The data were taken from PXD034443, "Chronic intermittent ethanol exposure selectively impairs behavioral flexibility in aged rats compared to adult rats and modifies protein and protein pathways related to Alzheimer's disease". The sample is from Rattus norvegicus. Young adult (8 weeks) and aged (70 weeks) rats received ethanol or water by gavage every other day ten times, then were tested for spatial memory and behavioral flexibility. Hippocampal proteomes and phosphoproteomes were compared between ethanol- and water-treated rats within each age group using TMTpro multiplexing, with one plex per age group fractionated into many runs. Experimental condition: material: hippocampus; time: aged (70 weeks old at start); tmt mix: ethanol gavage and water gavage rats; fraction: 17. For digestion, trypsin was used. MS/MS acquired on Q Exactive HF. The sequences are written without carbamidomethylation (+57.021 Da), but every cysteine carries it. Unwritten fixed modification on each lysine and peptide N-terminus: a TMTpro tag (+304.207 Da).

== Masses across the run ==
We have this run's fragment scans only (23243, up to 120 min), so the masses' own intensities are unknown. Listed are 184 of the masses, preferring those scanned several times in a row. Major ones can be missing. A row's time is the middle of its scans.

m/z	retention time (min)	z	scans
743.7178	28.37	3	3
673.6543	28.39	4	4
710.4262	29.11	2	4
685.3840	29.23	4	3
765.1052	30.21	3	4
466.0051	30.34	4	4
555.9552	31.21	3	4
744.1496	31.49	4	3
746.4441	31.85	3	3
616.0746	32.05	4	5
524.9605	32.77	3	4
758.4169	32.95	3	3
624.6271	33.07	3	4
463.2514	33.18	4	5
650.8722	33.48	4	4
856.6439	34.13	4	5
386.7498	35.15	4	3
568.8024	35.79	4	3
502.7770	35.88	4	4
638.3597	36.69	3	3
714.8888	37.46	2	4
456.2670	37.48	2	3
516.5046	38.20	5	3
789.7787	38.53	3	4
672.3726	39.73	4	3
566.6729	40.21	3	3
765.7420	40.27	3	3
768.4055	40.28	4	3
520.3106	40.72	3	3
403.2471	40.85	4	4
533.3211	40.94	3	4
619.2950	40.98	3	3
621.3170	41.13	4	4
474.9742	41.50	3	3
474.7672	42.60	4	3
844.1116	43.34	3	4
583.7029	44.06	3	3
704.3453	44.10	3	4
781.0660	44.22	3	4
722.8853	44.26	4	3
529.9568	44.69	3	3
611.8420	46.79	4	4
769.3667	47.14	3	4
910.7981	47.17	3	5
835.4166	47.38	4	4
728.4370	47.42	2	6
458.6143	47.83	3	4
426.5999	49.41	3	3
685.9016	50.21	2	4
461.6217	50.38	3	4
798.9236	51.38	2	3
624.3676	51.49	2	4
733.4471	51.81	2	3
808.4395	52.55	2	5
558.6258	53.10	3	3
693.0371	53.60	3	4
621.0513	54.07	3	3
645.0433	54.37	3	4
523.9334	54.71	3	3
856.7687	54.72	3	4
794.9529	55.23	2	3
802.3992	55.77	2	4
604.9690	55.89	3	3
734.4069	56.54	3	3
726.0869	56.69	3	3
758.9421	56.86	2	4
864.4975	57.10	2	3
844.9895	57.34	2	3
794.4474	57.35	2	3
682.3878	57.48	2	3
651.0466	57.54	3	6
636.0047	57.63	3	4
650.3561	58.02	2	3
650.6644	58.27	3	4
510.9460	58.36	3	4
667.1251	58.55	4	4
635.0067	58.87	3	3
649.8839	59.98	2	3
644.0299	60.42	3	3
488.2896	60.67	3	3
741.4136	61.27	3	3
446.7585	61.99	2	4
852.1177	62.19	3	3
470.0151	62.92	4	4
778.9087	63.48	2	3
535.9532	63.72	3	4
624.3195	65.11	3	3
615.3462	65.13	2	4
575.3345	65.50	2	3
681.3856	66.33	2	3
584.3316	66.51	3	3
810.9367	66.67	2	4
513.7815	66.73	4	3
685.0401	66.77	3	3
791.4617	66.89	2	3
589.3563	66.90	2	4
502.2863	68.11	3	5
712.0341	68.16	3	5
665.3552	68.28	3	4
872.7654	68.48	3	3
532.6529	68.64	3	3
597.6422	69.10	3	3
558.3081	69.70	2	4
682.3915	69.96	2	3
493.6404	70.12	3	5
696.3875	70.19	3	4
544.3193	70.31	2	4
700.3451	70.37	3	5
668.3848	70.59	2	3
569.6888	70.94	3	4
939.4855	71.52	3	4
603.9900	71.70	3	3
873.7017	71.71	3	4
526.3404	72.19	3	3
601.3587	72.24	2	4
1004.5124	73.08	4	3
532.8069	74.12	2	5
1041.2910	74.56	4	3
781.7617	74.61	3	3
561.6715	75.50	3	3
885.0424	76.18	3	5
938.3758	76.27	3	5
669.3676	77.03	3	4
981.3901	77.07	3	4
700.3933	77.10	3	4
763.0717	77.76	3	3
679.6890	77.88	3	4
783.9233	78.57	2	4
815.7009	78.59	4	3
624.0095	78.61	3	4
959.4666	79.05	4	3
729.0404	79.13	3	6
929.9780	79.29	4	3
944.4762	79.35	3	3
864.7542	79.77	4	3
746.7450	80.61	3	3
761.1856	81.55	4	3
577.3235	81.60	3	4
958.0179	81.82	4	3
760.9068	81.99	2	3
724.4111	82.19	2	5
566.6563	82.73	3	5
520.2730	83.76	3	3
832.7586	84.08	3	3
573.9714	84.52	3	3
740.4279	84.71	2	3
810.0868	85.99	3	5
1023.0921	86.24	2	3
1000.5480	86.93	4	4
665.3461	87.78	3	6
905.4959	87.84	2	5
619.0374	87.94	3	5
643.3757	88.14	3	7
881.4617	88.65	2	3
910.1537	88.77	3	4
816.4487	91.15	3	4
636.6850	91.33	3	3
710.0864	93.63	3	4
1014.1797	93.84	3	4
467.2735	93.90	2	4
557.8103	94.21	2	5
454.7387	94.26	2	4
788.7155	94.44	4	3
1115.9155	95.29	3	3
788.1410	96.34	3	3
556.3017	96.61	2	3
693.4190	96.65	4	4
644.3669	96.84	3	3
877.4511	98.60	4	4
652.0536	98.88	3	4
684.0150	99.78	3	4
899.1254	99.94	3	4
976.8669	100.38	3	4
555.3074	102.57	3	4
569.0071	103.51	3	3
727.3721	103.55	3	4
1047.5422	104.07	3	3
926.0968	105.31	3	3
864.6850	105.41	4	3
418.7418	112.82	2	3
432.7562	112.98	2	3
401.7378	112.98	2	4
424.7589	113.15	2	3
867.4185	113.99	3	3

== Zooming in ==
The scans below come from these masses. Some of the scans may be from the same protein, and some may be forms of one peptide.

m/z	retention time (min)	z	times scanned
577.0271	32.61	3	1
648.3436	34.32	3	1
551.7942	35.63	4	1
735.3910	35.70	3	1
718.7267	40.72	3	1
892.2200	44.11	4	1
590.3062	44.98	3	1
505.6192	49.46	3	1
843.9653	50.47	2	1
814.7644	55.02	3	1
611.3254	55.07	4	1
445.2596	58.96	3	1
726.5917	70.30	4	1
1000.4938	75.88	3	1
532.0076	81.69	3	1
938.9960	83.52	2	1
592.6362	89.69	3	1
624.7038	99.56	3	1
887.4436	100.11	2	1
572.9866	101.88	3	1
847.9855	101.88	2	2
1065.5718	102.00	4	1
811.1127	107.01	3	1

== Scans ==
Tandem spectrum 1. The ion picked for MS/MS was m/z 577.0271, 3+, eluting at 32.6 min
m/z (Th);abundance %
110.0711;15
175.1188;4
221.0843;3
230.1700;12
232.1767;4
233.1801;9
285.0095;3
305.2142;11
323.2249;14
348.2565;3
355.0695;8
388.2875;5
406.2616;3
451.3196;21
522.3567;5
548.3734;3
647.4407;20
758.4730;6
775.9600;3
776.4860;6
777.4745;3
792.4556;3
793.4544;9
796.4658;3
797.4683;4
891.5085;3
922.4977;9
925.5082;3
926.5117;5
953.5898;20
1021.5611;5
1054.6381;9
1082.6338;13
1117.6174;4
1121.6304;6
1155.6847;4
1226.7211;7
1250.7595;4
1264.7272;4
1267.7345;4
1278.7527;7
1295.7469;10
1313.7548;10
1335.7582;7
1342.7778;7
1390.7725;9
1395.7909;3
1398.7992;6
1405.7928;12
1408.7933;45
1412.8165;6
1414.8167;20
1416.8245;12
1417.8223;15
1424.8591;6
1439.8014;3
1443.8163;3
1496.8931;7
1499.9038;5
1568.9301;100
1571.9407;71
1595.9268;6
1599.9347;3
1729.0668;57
Annotated peaks: y1 at 451.3196, y3 at 647.4407, y4 at 776.4860, y5 at 891.5085, b1 at 406.2616, b3 at 953.5898, b4 at 1082.6338, b6 at 1278.7527, y4-H2O at 758.4730, a4 at 1054.6381, a6 at 1250.7595, precursor at 1729.0668, cleaved tag at 305.2142
Peptide: TKDEPVK
Assignment confidence: very likely, 90%
From: Ribosome quality control complex subunit NEMF (Nemf, A0A8I6A9M7)

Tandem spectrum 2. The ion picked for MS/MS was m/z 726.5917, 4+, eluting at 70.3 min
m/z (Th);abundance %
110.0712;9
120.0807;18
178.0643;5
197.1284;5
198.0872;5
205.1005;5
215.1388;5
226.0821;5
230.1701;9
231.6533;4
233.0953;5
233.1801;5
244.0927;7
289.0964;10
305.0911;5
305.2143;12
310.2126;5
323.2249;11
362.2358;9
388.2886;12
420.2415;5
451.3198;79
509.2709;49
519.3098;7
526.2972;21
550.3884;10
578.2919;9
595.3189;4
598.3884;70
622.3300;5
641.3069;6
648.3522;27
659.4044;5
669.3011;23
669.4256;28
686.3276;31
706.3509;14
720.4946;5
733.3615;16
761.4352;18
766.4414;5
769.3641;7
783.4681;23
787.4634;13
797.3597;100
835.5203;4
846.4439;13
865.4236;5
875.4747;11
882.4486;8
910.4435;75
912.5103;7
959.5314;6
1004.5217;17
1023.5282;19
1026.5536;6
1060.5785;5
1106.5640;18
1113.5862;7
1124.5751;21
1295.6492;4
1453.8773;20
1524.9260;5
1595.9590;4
Annotated peaks: y1 at 451.3198, y2 at 598.3884, y3 at 669.4256, y4 at 783.4681, y5 at 912.5103, y6 at 1026.5536, y7 at 1113.5862, b1 at 362.2358, b2 at 509.2709, b3 at 669.3011, b4 at 797.3597, b5 at 910.4435, b6 at 1023.5282, b7 at 1124.5751, y4-NH3 at 766.4414, b4-CH4SO at 733.3615, b5-CH4SO at 846.4439, b6-CH4SO at 959.5314, b7-CH4SO at 1060.5785, b7-H2O at 1106.5640, a3 at 641.3069, a4 at 769.3641, a5 at 882.4486, internal-IT-H2O at 197.1284, internal-TM-CO at 205.1005, internal-IT at 215.1388, internal-NE-H2O at 226.0821, internal-TM at 233.0953, internal-NE at 244.0927, internal-CQ at 289.0964, internal-CGS at 305.0911, F immonium at 120.0807, cleaved tag at 305.2143
Peptide: GM[Oxidation]CQLITMACGSCSNENAFK
Assignment confidence: near certain, 99%
From: 4-aminobutyrate aminotransferase, mitochondrial (Abat, P50554)

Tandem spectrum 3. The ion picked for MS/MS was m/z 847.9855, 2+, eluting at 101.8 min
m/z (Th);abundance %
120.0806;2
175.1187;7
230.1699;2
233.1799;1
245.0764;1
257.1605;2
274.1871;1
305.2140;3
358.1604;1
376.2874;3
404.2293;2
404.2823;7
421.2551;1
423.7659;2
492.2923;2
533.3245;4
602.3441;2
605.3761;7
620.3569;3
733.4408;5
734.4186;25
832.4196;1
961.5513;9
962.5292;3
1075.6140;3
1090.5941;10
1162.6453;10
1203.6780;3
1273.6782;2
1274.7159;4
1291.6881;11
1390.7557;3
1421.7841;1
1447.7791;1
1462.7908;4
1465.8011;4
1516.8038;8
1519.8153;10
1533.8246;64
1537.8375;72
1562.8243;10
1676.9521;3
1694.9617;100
Annotated peaks: y1 at 175.1187, y2 at 274.1871, y3 at 421.2551, y4 at 492.2923, y5 at 605.3761, y6 at 734.4186, y8 at 962.5292, y9 at 1075.6140, y10 at 1162.6453, y11 at 1291.6881, b1 at 404.2823, b2 at 533.3245, b3 at 620.3569, b4 at 733.4408, b6 at 961.5513, b7 at 1090.5941, b8 at 1203.6780, b9 at 1274.7159, b10 at 1421.7841, y2-NH3 at 257.1605, y3-NH3 at 404.2293, y7-NH3 at 832.4196, y11-H2O at 1273.6782, b3-H2O at 602.3441, a1 at 376.2874, precursor at 1694.9617, internal-LDE at 358.1604, F immonium at 120.0806, cleaved tag at 305.2140
Peptide: VESLLDELAFVR
Assignment confidence: near certain, 99%
From: Alpha-internexin (Ina, P23565)

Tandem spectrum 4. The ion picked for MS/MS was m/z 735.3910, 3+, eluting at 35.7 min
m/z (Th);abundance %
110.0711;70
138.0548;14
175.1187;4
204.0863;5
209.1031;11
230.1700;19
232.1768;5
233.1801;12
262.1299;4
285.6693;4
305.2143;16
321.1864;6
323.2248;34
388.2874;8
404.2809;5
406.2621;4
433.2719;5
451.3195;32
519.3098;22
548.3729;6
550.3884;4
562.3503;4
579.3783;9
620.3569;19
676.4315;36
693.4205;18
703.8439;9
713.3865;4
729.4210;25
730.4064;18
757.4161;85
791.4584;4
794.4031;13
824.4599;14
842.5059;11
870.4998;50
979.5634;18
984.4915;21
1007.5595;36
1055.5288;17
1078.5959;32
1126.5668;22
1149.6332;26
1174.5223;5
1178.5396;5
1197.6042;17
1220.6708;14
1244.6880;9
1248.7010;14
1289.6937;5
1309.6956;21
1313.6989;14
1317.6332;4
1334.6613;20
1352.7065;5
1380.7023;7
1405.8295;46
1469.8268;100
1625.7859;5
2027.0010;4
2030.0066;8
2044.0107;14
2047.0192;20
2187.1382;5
Annotated peaks: y1 at 451.3195, y2 at 579.3783, y3 at 693.4205, y4 at 824.4599, y5 at 984.4915, y6 at 1055.5288, y7 at 1126.5668, y8 at 1197.6042, y9 at 1334.6613, b1 at 404.2809, b2 at 519.3098, b3 at 620.3569, b4 at 757.4161, b5 at 870.4998, b6 at 1007.5595, b7 at 1078.5959, b8 at 1149.6332, b9 at 1220.6708, b10 at 1380.7023, b12 at 1625.7859, y2-NH3 at 562.3503, y9-NH3 at 1317.6332, a4 at 729.4210, a5 at 842.5059, a6 at 979.5634, a10 at 1352.7065, internal-HA at 209.1031, H immonium at 110.0711, cleaved tag at 305.2143
Peptide: VDTHIHAAACMNQK
Assignment confidence: near certain, 99%
From: AMP deaminase 3 (Ampd3, O09178) (or a close relative)

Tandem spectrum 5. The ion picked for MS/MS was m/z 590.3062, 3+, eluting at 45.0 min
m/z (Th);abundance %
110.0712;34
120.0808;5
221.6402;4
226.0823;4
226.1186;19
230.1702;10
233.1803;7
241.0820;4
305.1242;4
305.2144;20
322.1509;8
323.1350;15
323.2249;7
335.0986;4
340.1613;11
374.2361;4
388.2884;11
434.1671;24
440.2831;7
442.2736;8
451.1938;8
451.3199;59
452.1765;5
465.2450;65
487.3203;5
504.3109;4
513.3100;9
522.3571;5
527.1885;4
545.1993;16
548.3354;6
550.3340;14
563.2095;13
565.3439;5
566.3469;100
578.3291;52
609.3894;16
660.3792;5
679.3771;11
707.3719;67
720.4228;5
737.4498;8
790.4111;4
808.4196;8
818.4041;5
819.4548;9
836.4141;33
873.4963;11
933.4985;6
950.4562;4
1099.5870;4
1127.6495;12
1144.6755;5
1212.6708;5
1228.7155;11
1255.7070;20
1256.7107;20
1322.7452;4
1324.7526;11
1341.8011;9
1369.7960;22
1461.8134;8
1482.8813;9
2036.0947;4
Annotated peaks: y1 at 451.3199, y2 at 566.3469, y5 at 819.4548, y6 at 933.4985, b1 at 465.2450, b2 at 578.3291, b3 at 707.3719, b4 at 836.4141, b5 at 950.4562, y2-H2O at 548.3354, b4-H2O at 818.4041, a2 at 550.3340, a3 at 679.3771, a4 at 808.4196, cleaved tag at 305.2144
Peptide: CLEENN[Ammonia-loss]GVDK
Assignment confidence: toss-up, 50%
Other possibilities: CIEENN[Ammonia-loss]GVDK [long shot, 20%]
From: Excitatory amino acid transporter 1 (Slc1a3, P24942), if the peptide is right

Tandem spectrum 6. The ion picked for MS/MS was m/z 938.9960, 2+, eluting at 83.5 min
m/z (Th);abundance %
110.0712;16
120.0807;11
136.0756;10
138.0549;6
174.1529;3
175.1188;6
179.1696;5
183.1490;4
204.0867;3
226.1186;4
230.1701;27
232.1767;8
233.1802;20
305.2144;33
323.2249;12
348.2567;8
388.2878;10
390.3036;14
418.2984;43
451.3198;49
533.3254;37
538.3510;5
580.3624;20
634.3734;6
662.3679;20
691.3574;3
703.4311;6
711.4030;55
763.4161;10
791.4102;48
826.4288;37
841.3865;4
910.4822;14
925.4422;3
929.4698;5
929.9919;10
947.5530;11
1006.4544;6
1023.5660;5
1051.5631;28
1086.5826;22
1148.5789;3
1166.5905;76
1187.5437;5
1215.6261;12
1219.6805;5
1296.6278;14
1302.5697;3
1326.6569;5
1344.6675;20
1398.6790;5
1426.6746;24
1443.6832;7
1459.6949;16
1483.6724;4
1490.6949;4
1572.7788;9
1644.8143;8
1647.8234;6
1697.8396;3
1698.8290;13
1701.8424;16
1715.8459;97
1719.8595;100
Annotated peaks: y1 at 451.3198, y2 at 580.3624, y3 at 711.4030, y4 at 826.4288, y6 at 1086.5826, y7 at 1215.6261, y8 at 1344.6675, y9 at 1459.6949, b1 at 418.2984, b2 at 533.3254, b3 at 662.3679, b4 at 791.4102, b6 at 1051.5631, b7 at 1166.5905, b9 at 1426.6746, y8-H2O at 1326.6569, b7-H2O at 1148.5789, a1 at 390.3036, a3 at 634.3734, a4 at 763.4161, a6 at 1023.5660, a9 at 1398.6790, precursor-H2O 2+ at 929.9919, F immonium at 120.0807, cleaved tag at 305.2144
Peptide: LDEEFLDMEK
Assignment confidence: near certain, 99%
From: Endophilin-A3 (Sh3gl3, O35180)

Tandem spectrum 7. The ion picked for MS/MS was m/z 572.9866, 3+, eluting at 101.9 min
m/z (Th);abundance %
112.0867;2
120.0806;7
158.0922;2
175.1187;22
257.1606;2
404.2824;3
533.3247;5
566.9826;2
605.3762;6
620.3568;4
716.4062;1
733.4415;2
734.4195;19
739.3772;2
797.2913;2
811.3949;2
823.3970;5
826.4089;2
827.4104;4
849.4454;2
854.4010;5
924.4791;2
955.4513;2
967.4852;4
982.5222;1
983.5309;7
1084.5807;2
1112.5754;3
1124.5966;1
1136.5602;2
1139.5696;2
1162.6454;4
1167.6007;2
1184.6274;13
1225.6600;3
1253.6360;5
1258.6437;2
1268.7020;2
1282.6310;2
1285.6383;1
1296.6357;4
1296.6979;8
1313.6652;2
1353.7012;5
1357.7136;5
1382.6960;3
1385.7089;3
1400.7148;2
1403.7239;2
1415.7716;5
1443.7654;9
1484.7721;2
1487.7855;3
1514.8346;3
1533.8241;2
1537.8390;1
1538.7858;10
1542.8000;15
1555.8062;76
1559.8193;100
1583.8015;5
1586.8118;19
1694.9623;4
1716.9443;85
Relative to scan 3, the neutral mass is about 21.98 Da heavier. Shared peaks include that scan's b1, b2, b3, b4, y1, y5 and y6. Moved by the same mass: that scan's b6 to 983.5309, b7 to 1112.5754, b8 to 1225.6600, b9 to 1296.6979, b10 to 1443.7654.
Annotated peaks: y1 at 175.1187, y5 at 605.3762, y6 at 734.4195, y10 at 1184.6274, y11 at 1313.6652, b1 at 404.2824, b2 at 533.3247, b3 at 620.3568, b4 at 733.4415, b6 at 983.5309, b7 at 1112.5754, b8 at 1225.6600, b9 at 1296.6979, b10 at 1443.7654, y1-NH3 at 158.0922, y2-NH3 at 257.1606, y6-H2O at 716.4062, y7-NH3 at 854.4010, y8-NH3 at 967.4852, y10-NH3 at 1167.6007, y11-NH3 at 1296.6357, a7 at 1084.5807, a9 at 1268.7020, a10 at 1415.7716, precursor-H2O 3+ at 566.9826, precursor at 1716.9443, R-NH3 immonium at 112.0867, F immonium at 120.0806
Peptide: VESLLDELAFVR + a sodium ion in place of a proton (+21.982 Da) (site open)
Assignment confidence: very likely, 90%
From: Alpha-internexin (Ina, P23565)

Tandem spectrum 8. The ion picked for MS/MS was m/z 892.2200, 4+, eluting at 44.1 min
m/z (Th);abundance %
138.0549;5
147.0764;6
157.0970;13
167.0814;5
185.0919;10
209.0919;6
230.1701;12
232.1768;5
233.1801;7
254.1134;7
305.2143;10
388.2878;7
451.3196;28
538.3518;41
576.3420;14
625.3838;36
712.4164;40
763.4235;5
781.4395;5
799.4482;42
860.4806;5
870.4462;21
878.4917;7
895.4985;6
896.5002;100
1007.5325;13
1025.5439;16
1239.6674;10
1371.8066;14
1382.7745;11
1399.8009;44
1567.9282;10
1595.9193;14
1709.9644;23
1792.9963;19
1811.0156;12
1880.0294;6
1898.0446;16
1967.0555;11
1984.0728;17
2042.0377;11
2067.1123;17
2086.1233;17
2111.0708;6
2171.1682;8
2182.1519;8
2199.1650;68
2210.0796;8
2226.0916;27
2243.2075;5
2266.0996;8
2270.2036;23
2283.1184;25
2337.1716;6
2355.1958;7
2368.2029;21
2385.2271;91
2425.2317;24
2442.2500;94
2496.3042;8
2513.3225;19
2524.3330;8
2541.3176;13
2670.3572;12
Annotated peaks: y1 at 451.3196, y2 at 538.3518, y3 at 625.3838, y4 at 712.4164, y5 at 799.4482, y6 at 896.5002, y7 at 1025.5439, b2 at 576.3420, b4 at 870.4462, b6 at 1399.8009, b8 at 1595.9193, b9 at 1709.9644, b10 at 1811.0156, b11 at 1898.0446, b13 at 2086.1233, b16 at 2385.2271, b17 at 2442.2500, b18 at 2541.3176, b19 at 2670.3572, y5-H2O at 781.4395, y6-H2O at 878.4917, y7-H2O at 1007.5325, b6-NH3 at 1382.7745, b10-H2O at 1792.9963, b11-H2O at 1880.0294, b12-H2O at 1967.0555, b14-H2O at 2182.1519, b16-NH3 at 2368.2029, b17-NH3 at 2425.2317, a6 at 1371.8066, a8 at 1567.9282, internal-GV at 157.0970, internal-PS-H2O at 167.0814, internal-PS at 185.0919, cleaved tag at 305.2143
Peptide: RDYMPKPVNTSSTNANGVEPSSSSK
Assignment confidence: near certain, 99%
From: Endophilin-A3 (Sh3gl3, O35180)

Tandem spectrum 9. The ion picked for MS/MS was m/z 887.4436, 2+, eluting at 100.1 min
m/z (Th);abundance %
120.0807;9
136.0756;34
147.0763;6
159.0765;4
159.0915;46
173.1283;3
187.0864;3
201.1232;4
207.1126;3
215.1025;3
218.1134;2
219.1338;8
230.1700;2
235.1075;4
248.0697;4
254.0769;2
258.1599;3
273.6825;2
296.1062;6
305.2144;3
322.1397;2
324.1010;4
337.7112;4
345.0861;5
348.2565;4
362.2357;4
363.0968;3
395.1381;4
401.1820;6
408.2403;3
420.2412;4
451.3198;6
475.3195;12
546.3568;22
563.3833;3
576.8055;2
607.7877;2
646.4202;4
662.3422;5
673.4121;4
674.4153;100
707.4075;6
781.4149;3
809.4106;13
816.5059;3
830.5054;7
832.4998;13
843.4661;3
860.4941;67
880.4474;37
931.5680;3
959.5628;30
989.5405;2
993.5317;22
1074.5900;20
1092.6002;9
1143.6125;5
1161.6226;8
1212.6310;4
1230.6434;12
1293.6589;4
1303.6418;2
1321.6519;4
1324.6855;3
Annotated peaks: y2 at 219.1338, b1 at 362.2357, b2 at 475.3195, b3 at 546.3568, b4 at 674.4153, b5 at 860.4941, b6 at 959.5628, b7 at 1074.5900, b8 at 1161.6226, b9 at 1321.6519, y2-H2O at 201.1232, b5-NH3 at 843.4661, b8-H2O at 1143.6125, b9-H2O at 1303.6418, a4 at 646.4202, a5 at 832.4998, a6 at 931.5680, a9 at 1293.6589, internal-AS at 159.0765, internal-YA-CO at 207.1126, internal-VD at 215.1025, internal-YA at 235.1075, internal-SC at 248.0697, internal-CY-CO at 296.1062, internal-YAS at 322.1397, internal-CY at 324.1010, internal-DSC-H2O at 345.0861, internal-DSC at 363.0968, internal-CYA at 395.1381, internal-WVD at 401.1820, Y immonium at 136.0756, W immonium at 159.0915, cleaved tag at 305.2144
Peptide: GLAQWVDSCYASL
Assignment confidence: near certain, 99%
From: A-kinase anchor protein 1, mitochondrial (Akap1, O88884)

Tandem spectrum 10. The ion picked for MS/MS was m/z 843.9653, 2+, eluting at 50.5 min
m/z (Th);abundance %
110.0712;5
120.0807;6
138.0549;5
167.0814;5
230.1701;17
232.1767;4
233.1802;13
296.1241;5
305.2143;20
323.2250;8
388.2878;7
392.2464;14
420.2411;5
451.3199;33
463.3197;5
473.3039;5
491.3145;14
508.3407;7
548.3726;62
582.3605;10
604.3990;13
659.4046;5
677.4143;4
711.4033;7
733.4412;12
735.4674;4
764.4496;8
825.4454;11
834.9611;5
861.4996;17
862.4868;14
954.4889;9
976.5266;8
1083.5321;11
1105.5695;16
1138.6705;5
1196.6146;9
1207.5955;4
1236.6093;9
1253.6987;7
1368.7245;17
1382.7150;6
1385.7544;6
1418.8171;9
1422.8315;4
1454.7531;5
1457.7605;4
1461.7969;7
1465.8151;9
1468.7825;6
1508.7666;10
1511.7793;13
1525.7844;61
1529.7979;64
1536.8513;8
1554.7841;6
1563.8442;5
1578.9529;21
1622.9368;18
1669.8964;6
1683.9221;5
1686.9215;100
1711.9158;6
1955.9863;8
Annotated peaks: y1 at 451.3199, y2 at 582.3605, y3 at 711.4033, y4 at 825.4454, y5 at 954.4889, y6 at 1083.5321, y7 at 1196.6146, b1 at 392.2464, b2 at 491.3145, b3 at 604.3990, b4 at 733.4412, b5 at 862.4868, b6 at 976.5266, b7 at 1105.5695, b8 at 1236.6093, b2-H2O at 473.3039, a2 at 463.3197, precursor-H2O 2+ at 834.9611, precursor at 1686.9215, cleaved tag at 305.2143
Peptide: SVIEENEMK
Assignment confidence: near certain, 99%
From: Excitatory amino acid transporter 1 (Slc1a3, P24942)

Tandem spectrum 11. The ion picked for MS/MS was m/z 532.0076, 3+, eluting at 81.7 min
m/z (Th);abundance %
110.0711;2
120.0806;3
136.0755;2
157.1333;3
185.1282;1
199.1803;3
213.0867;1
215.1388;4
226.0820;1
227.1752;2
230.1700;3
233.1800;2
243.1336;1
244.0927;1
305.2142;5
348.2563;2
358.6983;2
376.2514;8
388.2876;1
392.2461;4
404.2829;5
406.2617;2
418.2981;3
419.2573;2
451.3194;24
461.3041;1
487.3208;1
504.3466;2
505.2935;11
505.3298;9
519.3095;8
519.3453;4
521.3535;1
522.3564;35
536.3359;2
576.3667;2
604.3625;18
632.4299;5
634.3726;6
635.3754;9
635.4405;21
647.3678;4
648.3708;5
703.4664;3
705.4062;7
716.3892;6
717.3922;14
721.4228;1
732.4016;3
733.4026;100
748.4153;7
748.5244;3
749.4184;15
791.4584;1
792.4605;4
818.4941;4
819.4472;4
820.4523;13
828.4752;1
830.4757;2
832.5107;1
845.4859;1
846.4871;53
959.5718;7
Annotated peaks: y1 at 451.3194, y2 at 522.3564, y3 at 635.4405, y4 at 748.5244, b1 at 376.2514, b2 at 505.2935, b3 at 604.3625, b4 at 733.4026, b5 at 846.4871, b6 at 959.5718, y2-H2O at 504.3466, y2-NH3 at 505.3298, y6-NH3 2+ at 487.3208, b5-H2O at 828.4752, a1 at 348.2563, a3 at 576.3667, a4 at 705.4062, a5 at 818.4941, internal-LA-CO at 157.1333, internal-LA at 185.1282, internal-LI-CO at 199.1803, internal-EL-CO at 215.1388, internal-LI at 227.1752, internal-EL at 243.1336, cleaved tag at 305.2142
Peptide: AEVELILAK
Assignment confidence: near certain, 99%
From: E3 ubiquitin/ISG15 ligase TRIM25 (Trim25, Q6P7B3)

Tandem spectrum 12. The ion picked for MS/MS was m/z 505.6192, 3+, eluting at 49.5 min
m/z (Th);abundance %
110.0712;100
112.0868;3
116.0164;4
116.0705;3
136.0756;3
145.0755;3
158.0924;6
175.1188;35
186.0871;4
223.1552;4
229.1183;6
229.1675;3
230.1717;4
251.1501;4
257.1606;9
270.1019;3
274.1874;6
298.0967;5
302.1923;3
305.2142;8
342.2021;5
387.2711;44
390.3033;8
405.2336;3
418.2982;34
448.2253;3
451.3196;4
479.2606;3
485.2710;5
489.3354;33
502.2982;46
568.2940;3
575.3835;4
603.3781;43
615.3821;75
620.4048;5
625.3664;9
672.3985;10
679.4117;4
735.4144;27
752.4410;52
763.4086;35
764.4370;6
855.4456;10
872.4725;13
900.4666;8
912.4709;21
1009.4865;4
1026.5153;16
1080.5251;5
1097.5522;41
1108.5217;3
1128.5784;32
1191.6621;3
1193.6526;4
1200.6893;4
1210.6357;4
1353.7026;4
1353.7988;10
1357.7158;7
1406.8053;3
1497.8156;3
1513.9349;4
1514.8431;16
Annotated peaks: y1 at 175.1188, y2 at 274.1874, y3 at 387.2711, y4 at 502.2982, y5 at 615.3821, y6 at 752.4410, y7 at 912.4709, y8 at 1026.5153, y9 at 1097.5522, b1 at 418.2982, b2 at 489.3354, b3 at 603.3781, b4 at 763.4086, b5 at 900.4666, b7 at 1128.5784, y1-NH3 at 158.0924, y2-NH3 at 257.1606, y4-NH3 at 485.2710, y6-NH3 at 735.4144, y7-NH3 2+ at 448.2253, y8-NH3 at 1009.4865, y9-NH3 at 1080.5251, a1 at 390.3033, a3 at 575.3835, a5 at 872.4725, precursor at 1514.8431, internal-AN at 186.0871, internal-HL-CO at 223.1552, internal-LD at 229.1183, internal-HL at 251.1501, internal-CH-CO at 270.1019, internal-CH at 298.0967, internal-LDL at 342.2021, internal-HLDL at 479.2606, H immonium at 110.0712, R-NH3 immonium at 112.0868, cleaved tag at 305.2142
Peptide: LANCHLDLVR
Assignment confidence: near certain, 99%
From: F-BAR domain only protein 2 (Fcho2, D3ZYR1)

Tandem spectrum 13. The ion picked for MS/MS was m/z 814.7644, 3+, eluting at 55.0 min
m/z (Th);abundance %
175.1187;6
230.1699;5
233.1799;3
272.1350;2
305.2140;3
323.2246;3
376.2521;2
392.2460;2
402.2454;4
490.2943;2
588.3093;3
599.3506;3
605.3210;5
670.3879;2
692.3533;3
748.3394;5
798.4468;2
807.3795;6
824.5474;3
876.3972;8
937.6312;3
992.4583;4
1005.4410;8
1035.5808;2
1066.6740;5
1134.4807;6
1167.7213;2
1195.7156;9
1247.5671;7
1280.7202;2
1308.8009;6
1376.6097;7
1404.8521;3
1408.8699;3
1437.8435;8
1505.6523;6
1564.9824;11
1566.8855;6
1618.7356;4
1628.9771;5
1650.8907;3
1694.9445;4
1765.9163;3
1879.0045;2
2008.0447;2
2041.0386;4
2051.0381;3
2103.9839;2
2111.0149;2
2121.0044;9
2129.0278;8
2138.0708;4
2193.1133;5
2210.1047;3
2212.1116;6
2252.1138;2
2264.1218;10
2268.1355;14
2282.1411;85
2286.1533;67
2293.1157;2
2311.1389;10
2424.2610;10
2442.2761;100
Annotated peaks: y1 at 175.1187, y3 at 402.2454, y5 at 588.3093, y6 at 748.3394, y7 at 876.3972, y8 at 1005.4410, y9 at 1134.4807, y10 at 1247.5671, y11 at 1376.6097, y12 at 1505.6523, y13 at 1618.7356, y14 at 2051.0381, b1 at 392.2460, b2 at 824.5474, b3 at 937.6312, b4 at 1066.6740, b5 at 1195.7156, b6 at 1308.8009, b7 at 1437.8435, b8 at 1566.8855, b9 at 1694.9445, b12 at 2041.0386, y2-NH3 at 272.1350, a5 at 1167.7213, precursor at 2442.2761, cleaved tag at 305.2140
Peptide: SKIEELEEQCGEINR
Assignment confidence: near certain, 99%
From: Homer protein homolog 2 (Homer2, O88801)

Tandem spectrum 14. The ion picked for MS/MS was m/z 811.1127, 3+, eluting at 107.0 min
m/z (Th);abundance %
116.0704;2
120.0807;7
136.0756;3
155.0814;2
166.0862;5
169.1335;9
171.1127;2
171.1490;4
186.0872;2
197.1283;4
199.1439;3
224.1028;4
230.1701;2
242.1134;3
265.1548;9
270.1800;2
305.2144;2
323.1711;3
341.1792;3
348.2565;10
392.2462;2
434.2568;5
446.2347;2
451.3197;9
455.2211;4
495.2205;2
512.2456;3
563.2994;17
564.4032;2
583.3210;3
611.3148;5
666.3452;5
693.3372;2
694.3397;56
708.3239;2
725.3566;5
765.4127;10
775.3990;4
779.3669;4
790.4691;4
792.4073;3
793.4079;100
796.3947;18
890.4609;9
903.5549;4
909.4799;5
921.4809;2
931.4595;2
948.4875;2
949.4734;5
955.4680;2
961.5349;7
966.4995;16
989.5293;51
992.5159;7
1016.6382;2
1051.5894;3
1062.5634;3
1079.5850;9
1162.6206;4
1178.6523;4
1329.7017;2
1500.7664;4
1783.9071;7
Annotated peaks: y1 at 166.0862, y2 at 265.1548, b1 at 434.2568, b2 at 563.2994, b3 at 694.3397, b4 at 793.4079, b5 at 890.4609, b6 at 989.5293, b10 at 1329.7017, b12 at 1500.7664, b4-H2O at 775.3990, a3 at 666.3452, a4 at 765.4127, a6 at 961.5349, internal-PG at 155.0814, internal-VP-CO at 169.1335, internal-LG at 171.1127, internal-VV-CO at 171.1490, internal-NA at 186.0872, internal-VP at 197.1283, internal-VV at 199.1439, internal-PGS-H2O at 224.1028, internal-PGS at 242.1134, internal-GLV at 270.1800, internal-VPGS at 341.1792, internal-PGSVN at 455.2211, internal-PGSVNG at 512.2456, F immonium at 120.0807, cleaved tag at 305.2144
Peptide: EEMVPVPGSVNGVNALGLVVF
Assignment confidence: near certain, 99%
From: Excitatory amino acid transporter 1 (Slc1a3, P24942)

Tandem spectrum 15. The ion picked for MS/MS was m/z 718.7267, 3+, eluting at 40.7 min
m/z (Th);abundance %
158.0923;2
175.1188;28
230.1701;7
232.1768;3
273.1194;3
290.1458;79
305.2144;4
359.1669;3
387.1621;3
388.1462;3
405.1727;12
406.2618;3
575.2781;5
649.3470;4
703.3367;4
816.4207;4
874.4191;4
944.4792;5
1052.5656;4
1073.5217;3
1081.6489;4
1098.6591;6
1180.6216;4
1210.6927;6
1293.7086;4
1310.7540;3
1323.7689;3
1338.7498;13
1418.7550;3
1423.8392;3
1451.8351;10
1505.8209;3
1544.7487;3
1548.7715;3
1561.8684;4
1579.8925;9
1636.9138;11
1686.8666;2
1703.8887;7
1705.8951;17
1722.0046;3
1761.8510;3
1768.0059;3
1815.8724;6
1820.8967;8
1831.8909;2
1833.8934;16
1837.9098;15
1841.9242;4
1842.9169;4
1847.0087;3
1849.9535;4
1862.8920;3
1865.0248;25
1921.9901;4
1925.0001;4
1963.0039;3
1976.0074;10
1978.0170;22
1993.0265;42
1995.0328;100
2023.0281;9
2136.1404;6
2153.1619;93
Annotated peaks: y1 at 175.1188, y2 at 290.1458, y3 at 405.1727, y5 at 575.2781, y6 at 703.3367, y7 at 816.4207, y8 at 944.4792, y9 at 1073.5217, y10 at 1505.8209, b1 at 406.2618, b3 at 649.3470, b4 at 1081.6489, b5 at 1210.6927, b6 at 1338.7498, b7 at 1451.8351, b8 at 1579.8925, b9 at 1636.9138, b11 at 1865.0248, y1-NH3 at 158.0923, y2-NH3 at 273.1194, y3-H2O at 387.1621, y3-NH3 at 388.1462, b8-H2O at 1561.8684, b11-H2O at 1847.0087, a6 at 1310.7540, a7 at 1423.8392, cleaved tag at 305.2144
Peptide: TNEKEQLQGLN[Deamidated]DR
Assignment confidence: near certain, 99%
From: Alpha-internexin (Ina, P23565)

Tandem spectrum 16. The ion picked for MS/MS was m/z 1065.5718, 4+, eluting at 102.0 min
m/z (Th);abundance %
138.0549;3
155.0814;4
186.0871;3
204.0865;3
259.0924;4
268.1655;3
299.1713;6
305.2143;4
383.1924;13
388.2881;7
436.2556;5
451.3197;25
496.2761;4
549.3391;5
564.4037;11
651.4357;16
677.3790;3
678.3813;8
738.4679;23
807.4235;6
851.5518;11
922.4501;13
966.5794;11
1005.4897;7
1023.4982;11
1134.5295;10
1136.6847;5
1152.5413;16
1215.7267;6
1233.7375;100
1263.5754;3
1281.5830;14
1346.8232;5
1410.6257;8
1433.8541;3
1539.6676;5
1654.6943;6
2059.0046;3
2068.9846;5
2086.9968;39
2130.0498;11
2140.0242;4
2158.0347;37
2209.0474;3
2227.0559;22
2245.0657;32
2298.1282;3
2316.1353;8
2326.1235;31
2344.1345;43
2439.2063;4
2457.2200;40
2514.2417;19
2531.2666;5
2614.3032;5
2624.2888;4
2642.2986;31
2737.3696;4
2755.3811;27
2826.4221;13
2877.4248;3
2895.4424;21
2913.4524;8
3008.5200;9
Annotated peaks: y1 at 451.3197, y2 at 564.4037, y3 at 651.4357, y4 at 738.4679, y5 at 851.5518, y6 at 966.5794, y8 at 1136.6847, y9 at 1233.7375, y10 at 1346.8232, y11 at 1433.8541, b1 at 436.2556, b2 at 549.3391, b3 at 678.3813, b4 at 807.4235, b5 at 922.4501, b6 at 1023.4982, b7 at 1152.5413, b8 at 1281.5830, b9 at 1410.6257, b10 at 1539.6676, b11 at 1654.6943, b12 at 2086.9968, b13 at 2158.0347, b14 at 2245.0657, b15 at 2344.1345, b16 at 2457.2200, b17 at 2514.2417, b18 at 2642.2986, b19 at 2755.3811, b20 at 2826.4221, b21 at 2913.4524, y9-H2O at 1215.7267, b6-H2O at 1005.4897, b7-H2O at 1134.5295, b8-H2O at 1263.5754, b12-H2O at 2068.9846, b13-H2O at 2140.0242, b14-H2O at 2227.0559, b15-H2O at 2326.1235, b16-H2O at 2439.2063, b18-H2O at 2624.2888, b19-H2O at 2737.3696, b21-H2O at 2895.4424, b22-H2O at 3008.5200, a12 at 2059.0046, a13 at 2130.0498, a15 at 2316.1353, a18 at 2614.3032, internal-PG at 155.0814, internal-GQ at 186.0871, internal-EE at 259.0924, internal-LPG at 268.1655, internal-LGQ at 299.1713, internal-PGLD at 383.1924, internal-PGLDL at 496.2761, internal-EDK at 677.3790, cleaved tag at 305.2143
Peptide: MIEEDTEEEEDKASVLGQLASLPGLDLSSLK
Assignment confidence: near certain, 99%
From: Complexin 3 (Cplx3, D4ABY0)

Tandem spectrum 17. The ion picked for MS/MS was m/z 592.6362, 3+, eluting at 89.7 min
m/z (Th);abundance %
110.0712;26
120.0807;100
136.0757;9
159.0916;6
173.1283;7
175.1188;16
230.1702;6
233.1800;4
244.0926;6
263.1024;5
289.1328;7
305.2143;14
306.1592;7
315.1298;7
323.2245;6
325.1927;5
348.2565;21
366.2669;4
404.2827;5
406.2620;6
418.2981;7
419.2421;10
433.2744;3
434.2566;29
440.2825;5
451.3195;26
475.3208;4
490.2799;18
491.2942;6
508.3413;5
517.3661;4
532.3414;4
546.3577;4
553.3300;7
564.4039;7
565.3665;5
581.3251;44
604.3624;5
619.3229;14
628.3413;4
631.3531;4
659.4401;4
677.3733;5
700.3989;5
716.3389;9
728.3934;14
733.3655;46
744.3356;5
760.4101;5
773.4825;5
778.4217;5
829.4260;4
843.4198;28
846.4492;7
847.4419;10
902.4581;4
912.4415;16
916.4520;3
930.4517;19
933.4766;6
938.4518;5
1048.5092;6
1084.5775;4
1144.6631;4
Annotated peaks: y1 at 175.1188, y2 at 306.1592, y3 at 419.2421, y4 at 490.2799, y5 at 619.3229, y6 at 733.3655, y7 at 846.4492, y8 at 933.4766, y9 at 1048.5092, b1 at 434.2566, b2 at 581.3251, b3 at 728.3934, b4 at 843.4198, b5 at 930.4517, y2-NH3 at 289.1328, y6-NH3 at 716.3389, y7-NH3 at 829.4260, y8-NH3 at 916.4520, b5-H2O at 912.4415, a1 at 406.2620, a2 at 553.3300, a3 at 700.3989, a5 at 902.4581, internal-NE at 244.0926, internal-FD at 263.1024, internal-NEA at 315.1298, F immonium at 120.0807, cleaved tag at 305.2143
Peptide: EFFDSLNEAIMR
Assignment confidence: near certain, 99%
From: Excitatory amino acid transporter 1 (Slc1a3, P24942)

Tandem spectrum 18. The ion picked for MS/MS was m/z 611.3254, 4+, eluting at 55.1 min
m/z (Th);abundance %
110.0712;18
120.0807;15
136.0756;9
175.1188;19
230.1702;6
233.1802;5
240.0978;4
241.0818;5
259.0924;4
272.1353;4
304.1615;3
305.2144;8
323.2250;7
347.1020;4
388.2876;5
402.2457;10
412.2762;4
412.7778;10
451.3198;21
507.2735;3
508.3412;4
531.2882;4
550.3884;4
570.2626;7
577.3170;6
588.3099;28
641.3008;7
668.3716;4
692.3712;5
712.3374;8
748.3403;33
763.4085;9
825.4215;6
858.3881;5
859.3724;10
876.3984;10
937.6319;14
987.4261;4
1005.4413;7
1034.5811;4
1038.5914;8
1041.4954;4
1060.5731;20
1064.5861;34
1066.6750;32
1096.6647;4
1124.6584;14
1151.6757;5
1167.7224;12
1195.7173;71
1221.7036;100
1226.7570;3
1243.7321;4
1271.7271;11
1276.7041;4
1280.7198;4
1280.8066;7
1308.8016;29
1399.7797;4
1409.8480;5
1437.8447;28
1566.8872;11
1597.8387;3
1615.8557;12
The same neutral mass as scan 13, in a different charge state and at about the same time. The peaks in common include that scan's b7, b8, y1, y3, y5, y6, y7 and y8.
Annotated peaks: y1 at 175.1188, y3 at 402.2457, y4 at 531.2882, y5 at 588.3099, y6 at 748.3403, y7 at 876.3984, y8 at 1005.4413, b2 2+ at 412.7778, b3 at 937.6319, b4 at 1066.6750, b5 at 1195.7173, b6 at 1308.8016, b7 at 1437.8447, b8 at 1566.8872, y2-NH3 at 272.1353, y7-H2O at 858.3881, y7-NH3 at 859.3724, y8-H2O at 987.4261, a5 at 1167.7224, a6 at 1280.8066, a7 at 1409.8480, internal-EE-H2O at 241.0818, internal-EE at 259.0924, internal-CGE at 347.1020, cleaved tag at 305.2144
Peptide: SKIEELEEQCGEINR
Assignment confidence: near certain, 99%
From: Homer protein homolog 2 (Homer2, O88801)

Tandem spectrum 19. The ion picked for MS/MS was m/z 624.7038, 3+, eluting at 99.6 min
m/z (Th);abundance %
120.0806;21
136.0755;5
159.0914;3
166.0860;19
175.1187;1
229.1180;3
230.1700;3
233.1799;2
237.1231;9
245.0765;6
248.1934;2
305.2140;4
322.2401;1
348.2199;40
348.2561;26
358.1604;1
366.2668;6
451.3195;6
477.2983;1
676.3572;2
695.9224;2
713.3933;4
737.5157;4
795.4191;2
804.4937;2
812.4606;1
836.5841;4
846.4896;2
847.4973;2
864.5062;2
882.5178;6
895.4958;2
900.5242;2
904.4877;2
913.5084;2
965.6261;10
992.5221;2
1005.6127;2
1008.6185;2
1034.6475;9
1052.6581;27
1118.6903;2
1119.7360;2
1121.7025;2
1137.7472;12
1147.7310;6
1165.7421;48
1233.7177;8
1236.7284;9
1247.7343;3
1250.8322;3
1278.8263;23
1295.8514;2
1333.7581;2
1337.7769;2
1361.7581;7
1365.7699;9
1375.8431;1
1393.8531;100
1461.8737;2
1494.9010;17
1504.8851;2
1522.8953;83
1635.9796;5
Annotated peaks: y1 at 166.0860, y2 at 237.1231, b1 at 737.5157, b2 at 836.5841, b3 at 965.6261, b4 at 1052.6581, b5 at 1165.7421, b6 at 1278.8263, b7 at 1393.8531, b8 at 1522.8953, b9 at 1635.9796, b4-H2O at 1034.6475, b5-H2O at 1147.7310, b7-H2O at 1375.8431, b8-H2O at 1504.8851, a5 at 1137.7472, a6 at 1250.8322, a8 at 1494.9010, internal-VE at 229.1180, internal-DE at 245.0765, internal-LDE at 358.1604, F immonium at 120.0806, cleaved tag at 305.2140
Peptide: KVESLLDELAF
Assignment confidence: near certain, 99%
From: Alpha-internexin (Ina, P23565)

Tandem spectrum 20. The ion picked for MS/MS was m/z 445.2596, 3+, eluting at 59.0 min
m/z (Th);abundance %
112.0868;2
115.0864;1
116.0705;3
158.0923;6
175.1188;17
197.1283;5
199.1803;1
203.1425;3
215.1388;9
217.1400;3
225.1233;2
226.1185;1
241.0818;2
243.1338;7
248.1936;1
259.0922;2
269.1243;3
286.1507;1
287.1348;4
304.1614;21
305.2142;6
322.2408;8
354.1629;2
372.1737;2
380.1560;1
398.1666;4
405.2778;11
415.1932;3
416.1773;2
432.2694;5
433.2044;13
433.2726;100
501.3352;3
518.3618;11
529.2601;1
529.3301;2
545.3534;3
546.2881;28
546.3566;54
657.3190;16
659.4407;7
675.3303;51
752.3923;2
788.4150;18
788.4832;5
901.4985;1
Annotated peaks: y1 at 175.1188, y2 at 304.1614, y3 at 433.2044, y4 at 546.2881, y5 at 675.3303, y6 at 788.4150, y7 at 901.4985, b1 at 433.2726, b2 at 546.3566, b3 at 659.4407, b4 at 788.4832, y1-NH3 at 158.0923, y2-H2O at 286.1507, y2-NH3 at 287.1348, y3-H2O at 415.1932, y3-NH3 at 416.1773, y4-NH3 at 529.2601, y5-H2O at 657.3190, b2-NH3 at 529.3301, a1 at 405.2778, a2 at 518.3618, internal-LE-CO at 215.1388, internal-LE-H2O at 225.1233, internal-EE-H2O at 241.0818, internal-LE at 243.1338, internal-EE at 259.0922, internal-ELE-H2O at 354.1629, internal-ELE at 372.1737, R-NH3 immonium at 112.0868, cleaved tag at 305.2142
Peptide: QILELEER
Assignment confidence: near certain, 99%
From: Alpha-internexin (Ina, P23565)

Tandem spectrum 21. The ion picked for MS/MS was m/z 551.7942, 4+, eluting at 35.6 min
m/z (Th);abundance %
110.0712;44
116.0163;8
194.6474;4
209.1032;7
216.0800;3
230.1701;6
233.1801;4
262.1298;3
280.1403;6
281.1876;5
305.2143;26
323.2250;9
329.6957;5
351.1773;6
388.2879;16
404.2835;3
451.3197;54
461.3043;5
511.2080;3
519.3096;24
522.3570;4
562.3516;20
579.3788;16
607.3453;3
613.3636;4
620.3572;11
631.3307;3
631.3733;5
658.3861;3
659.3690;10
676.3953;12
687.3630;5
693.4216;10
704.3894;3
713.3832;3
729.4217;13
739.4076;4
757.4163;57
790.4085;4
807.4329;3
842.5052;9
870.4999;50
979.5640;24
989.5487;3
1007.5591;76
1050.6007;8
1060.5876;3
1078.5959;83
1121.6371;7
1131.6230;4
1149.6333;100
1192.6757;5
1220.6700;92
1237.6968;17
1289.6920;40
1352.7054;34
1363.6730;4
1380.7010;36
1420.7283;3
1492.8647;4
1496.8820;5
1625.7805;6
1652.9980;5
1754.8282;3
The same neutral mass as scan 4, at another charge and at about the same time. Recurring here: scan 4's b7, b8, b9, b10, b12, y1, y2 and y3.
Annotated peaks: y1 at 451.3197, y2 at 579.3788, y3 at 693.4216, b1 at 404.2835, b2 at 519.3096, b3 at 620.3572, b4 at 757.4163, b5 at 870.4999, b6 at 1007.5591, b7 at 1078.5959, b8 at 1149.6333, b9 at 1220.6700, b10 at 1380.7010, b12 at 1625.7805, y2-NH3 at 562.3516, y3-NH3 at 676.3953, y4-NH3 at 807.4329, b4-H2O at 739.4076, b6-H2O at 989.5487, b7-H2O at 1060.5876, b8-H2O at 1131.6230, a4 at 729.4217, a5 at 842.5052, a6 at 979.5640, a7 at 1050.6007, a8 at 1121.6371, a9 at 1192.6757, a10 at 1352.7054, internal-HA at 209.1032, internal-HAA at 280.1403, internal-HAAA at 351.1773, H immonium at 110.0712, cleaved tag at 305.2143
Peptide: VDTHIHAAACMNQK
Assignment confidence: near certain, 99%
From: AMP deaminase 3 (Ampd3, O09178) (or a close relative)

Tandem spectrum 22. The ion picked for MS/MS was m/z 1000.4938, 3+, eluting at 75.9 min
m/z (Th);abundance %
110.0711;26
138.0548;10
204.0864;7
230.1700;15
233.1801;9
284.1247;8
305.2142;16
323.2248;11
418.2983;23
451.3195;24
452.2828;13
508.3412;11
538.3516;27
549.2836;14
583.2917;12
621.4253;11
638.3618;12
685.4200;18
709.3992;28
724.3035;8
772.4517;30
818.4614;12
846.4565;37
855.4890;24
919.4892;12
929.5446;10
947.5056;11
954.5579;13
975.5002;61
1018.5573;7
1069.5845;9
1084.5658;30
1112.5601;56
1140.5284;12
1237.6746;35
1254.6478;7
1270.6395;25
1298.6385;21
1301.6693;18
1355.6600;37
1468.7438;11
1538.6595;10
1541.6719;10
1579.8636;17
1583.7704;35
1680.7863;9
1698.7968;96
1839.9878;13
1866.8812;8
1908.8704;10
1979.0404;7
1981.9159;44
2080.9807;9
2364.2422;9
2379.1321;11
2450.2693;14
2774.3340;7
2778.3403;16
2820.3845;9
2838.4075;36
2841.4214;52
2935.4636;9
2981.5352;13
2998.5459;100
Annotated peaks: y1 at 451.3195, y2 at 538.3516, y3 at 685.4200, y4 at 772.4517, y5 at 919.4892, y6 at 1018.5573, y9 at 1301.6693, b1 at 452.2828, b2 at 638.3618, b3 at 709.3992, b4 at 846.4565, b5 at 975.5002, b6 at 1112.5601, b7 at 1298.6385, b8 at 1355.6600, b9 at 1468.7438, b10 at 1583.7704, b11 at 1698.7968, b13 at 1866.8812, b14 at 1981.9159, b15 at 2080.9807, y5-CH4SO at 855.4890, y6-CH4SO at 954.5579, y7-CH4SO at 1069.5845, y9-CH4SO at 1237.6746, b11-H2O at 1680.7863, a4 at 818.4614, a5 at 947.5056, a6 at 1084.5658, a7 at 1270.6395, internal-DPA at 284.1247, H immonium at 110.0711, cleaved tag at 305.2142
Peptide: FWAHEHWGLDDPADVM[Oxidation]SFSK
Assignment confidence: near certain, 99%
From: 4-aminobutyrate aminotransferase, mitochondrial (Abat, P50554)

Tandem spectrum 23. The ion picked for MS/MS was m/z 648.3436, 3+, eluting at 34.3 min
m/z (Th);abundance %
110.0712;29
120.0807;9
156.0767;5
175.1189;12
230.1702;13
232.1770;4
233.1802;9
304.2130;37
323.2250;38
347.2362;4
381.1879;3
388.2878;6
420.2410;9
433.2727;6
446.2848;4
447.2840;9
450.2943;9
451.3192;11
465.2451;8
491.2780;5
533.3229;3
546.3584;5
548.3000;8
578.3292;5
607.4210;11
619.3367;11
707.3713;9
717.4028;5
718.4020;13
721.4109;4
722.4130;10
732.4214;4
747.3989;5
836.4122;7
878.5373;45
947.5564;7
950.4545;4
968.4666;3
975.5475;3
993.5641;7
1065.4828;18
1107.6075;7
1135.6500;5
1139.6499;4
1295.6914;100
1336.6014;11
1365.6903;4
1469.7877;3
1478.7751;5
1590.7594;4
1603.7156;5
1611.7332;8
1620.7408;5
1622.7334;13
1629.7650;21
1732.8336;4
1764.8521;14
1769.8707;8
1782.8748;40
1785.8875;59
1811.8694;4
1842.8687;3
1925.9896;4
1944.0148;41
Annotated peaks: y1 at 175.1189, y2 at 607.4210, y2 2+ at 304.2130, y5 at 878.5373, y6 at 993.5641, y7 at 1107.6075, y9 at 1365.6903, y10 at 1478.7751, b1 at 465.2451, b2 at 578.3292, b3 at 707.3713, b4 at 836.4122, b5 at 950.4545, b6 at 1065.4828, b9 at 1336.6014, y6-H2O at 975.5475
Peptide: CLEENN[Deamidated]GVDKR
Assignment confidence: likely, 70%
Other possibilities: CIEENN[Deamidated]GVDKR [long shot, 30%]
From: Excitatory amino acid transporter 1 (Slc1a3, P24942)

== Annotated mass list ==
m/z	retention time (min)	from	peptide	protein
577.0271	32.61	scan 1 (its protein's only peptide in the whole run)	TKDEPVK	Nemf (rests on one peptide)
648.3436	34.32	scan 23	CLEENN[Deamidated]GVDKR (I or L uncertain)	Slc1a3
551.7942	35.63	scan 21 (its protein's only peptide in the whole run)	VDTHIHAAACMNQK	Ampd3 (or a close relative) (rests on one peptide)
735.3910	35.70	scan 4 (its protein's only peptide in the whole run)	VDTHIHAAACMNQK	Ampd3 (or a close relative) (rests on one peptide)
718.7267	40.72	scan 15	TNEKEQLQGLN[Deamidated]DR	Ina
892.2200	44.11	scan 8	RDYMPKPVNTSSTNANGVEPSSSSK	Sh3gl3
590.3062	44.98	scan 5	CLEENN[Ammonia-loss]GVDK (only a guess)	Slc1a3, if the peptide is right
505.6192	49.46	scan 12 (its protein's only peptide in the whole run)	LANCHLDLVR	Fcho2 (rests on one peptide)
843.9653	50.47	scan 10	SVIEENEMK	Slc1a3
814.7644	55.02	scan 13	SKIEELEEQCGEINR	Homer2
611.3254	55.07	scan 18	SKIEELEEQCGEINR	Homer2
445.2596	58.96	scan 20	QILELEER	Ina
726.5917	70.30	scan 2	GM[Oxidation]CQLITMACGSCSNENAFK	Abat
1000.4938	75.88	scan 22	FWAHEHWGLDDPADVM[Oxidation]SFSK	Abat
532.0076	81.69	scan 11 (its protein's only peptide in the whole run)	AEVELILAK	Trim25 (rests on one peptide)
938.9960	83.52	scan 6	LDEEFLDMEK	Sh3gl3
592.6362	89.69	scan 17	EFFDSLNEAIMR	Slc1a3
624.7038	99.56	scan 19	KVESLLDELAF	Ina
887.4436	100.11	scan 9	GLAQWVDSCYASL	Akap1
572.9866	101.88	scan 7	VESLLDELAFVR + a sodium ion in place of a proton (+21.982 Da) (site open)	Ina
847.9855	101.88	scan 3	VESLLDELAFVR	Ina
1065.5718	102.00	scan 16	MIEEDTEEEEDKASVLGQLASLPGLDLSSLK	Cplx3
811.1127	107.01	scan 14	EEMVPVPGSVNGVNALGLVVF	Slc1a3

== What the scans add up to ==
- Scans 2 and 22: 2 peptides of 4-aminobutyrate aminotransferase, mitochondrial (Abat, P50554). These scans cover residues 154-173 and 338-357 of its 500 residues.
- Scans 3, 7, 15, 19 and 20: 4 peptides of Alpha-internexin (Ina, P23565). These scans cover residues 92-104, 216-228 and 339-346 of its 505 residues.
- Scans 6 and 8: 2 peptides of Endophilin-A3 (Sh3gl3, O35180). These scans cover residues 29-38 and 253-277 of its 347 residues.
- Scans 10, 14, 17 and 23: 4 peptides of Excitatory amino acid transporter 1 (Slc1a3, P24942). These scans cover residues 229-249, 269-280, 375-385 and 512-520 of its 543 residues. Scan 5 may belong here too.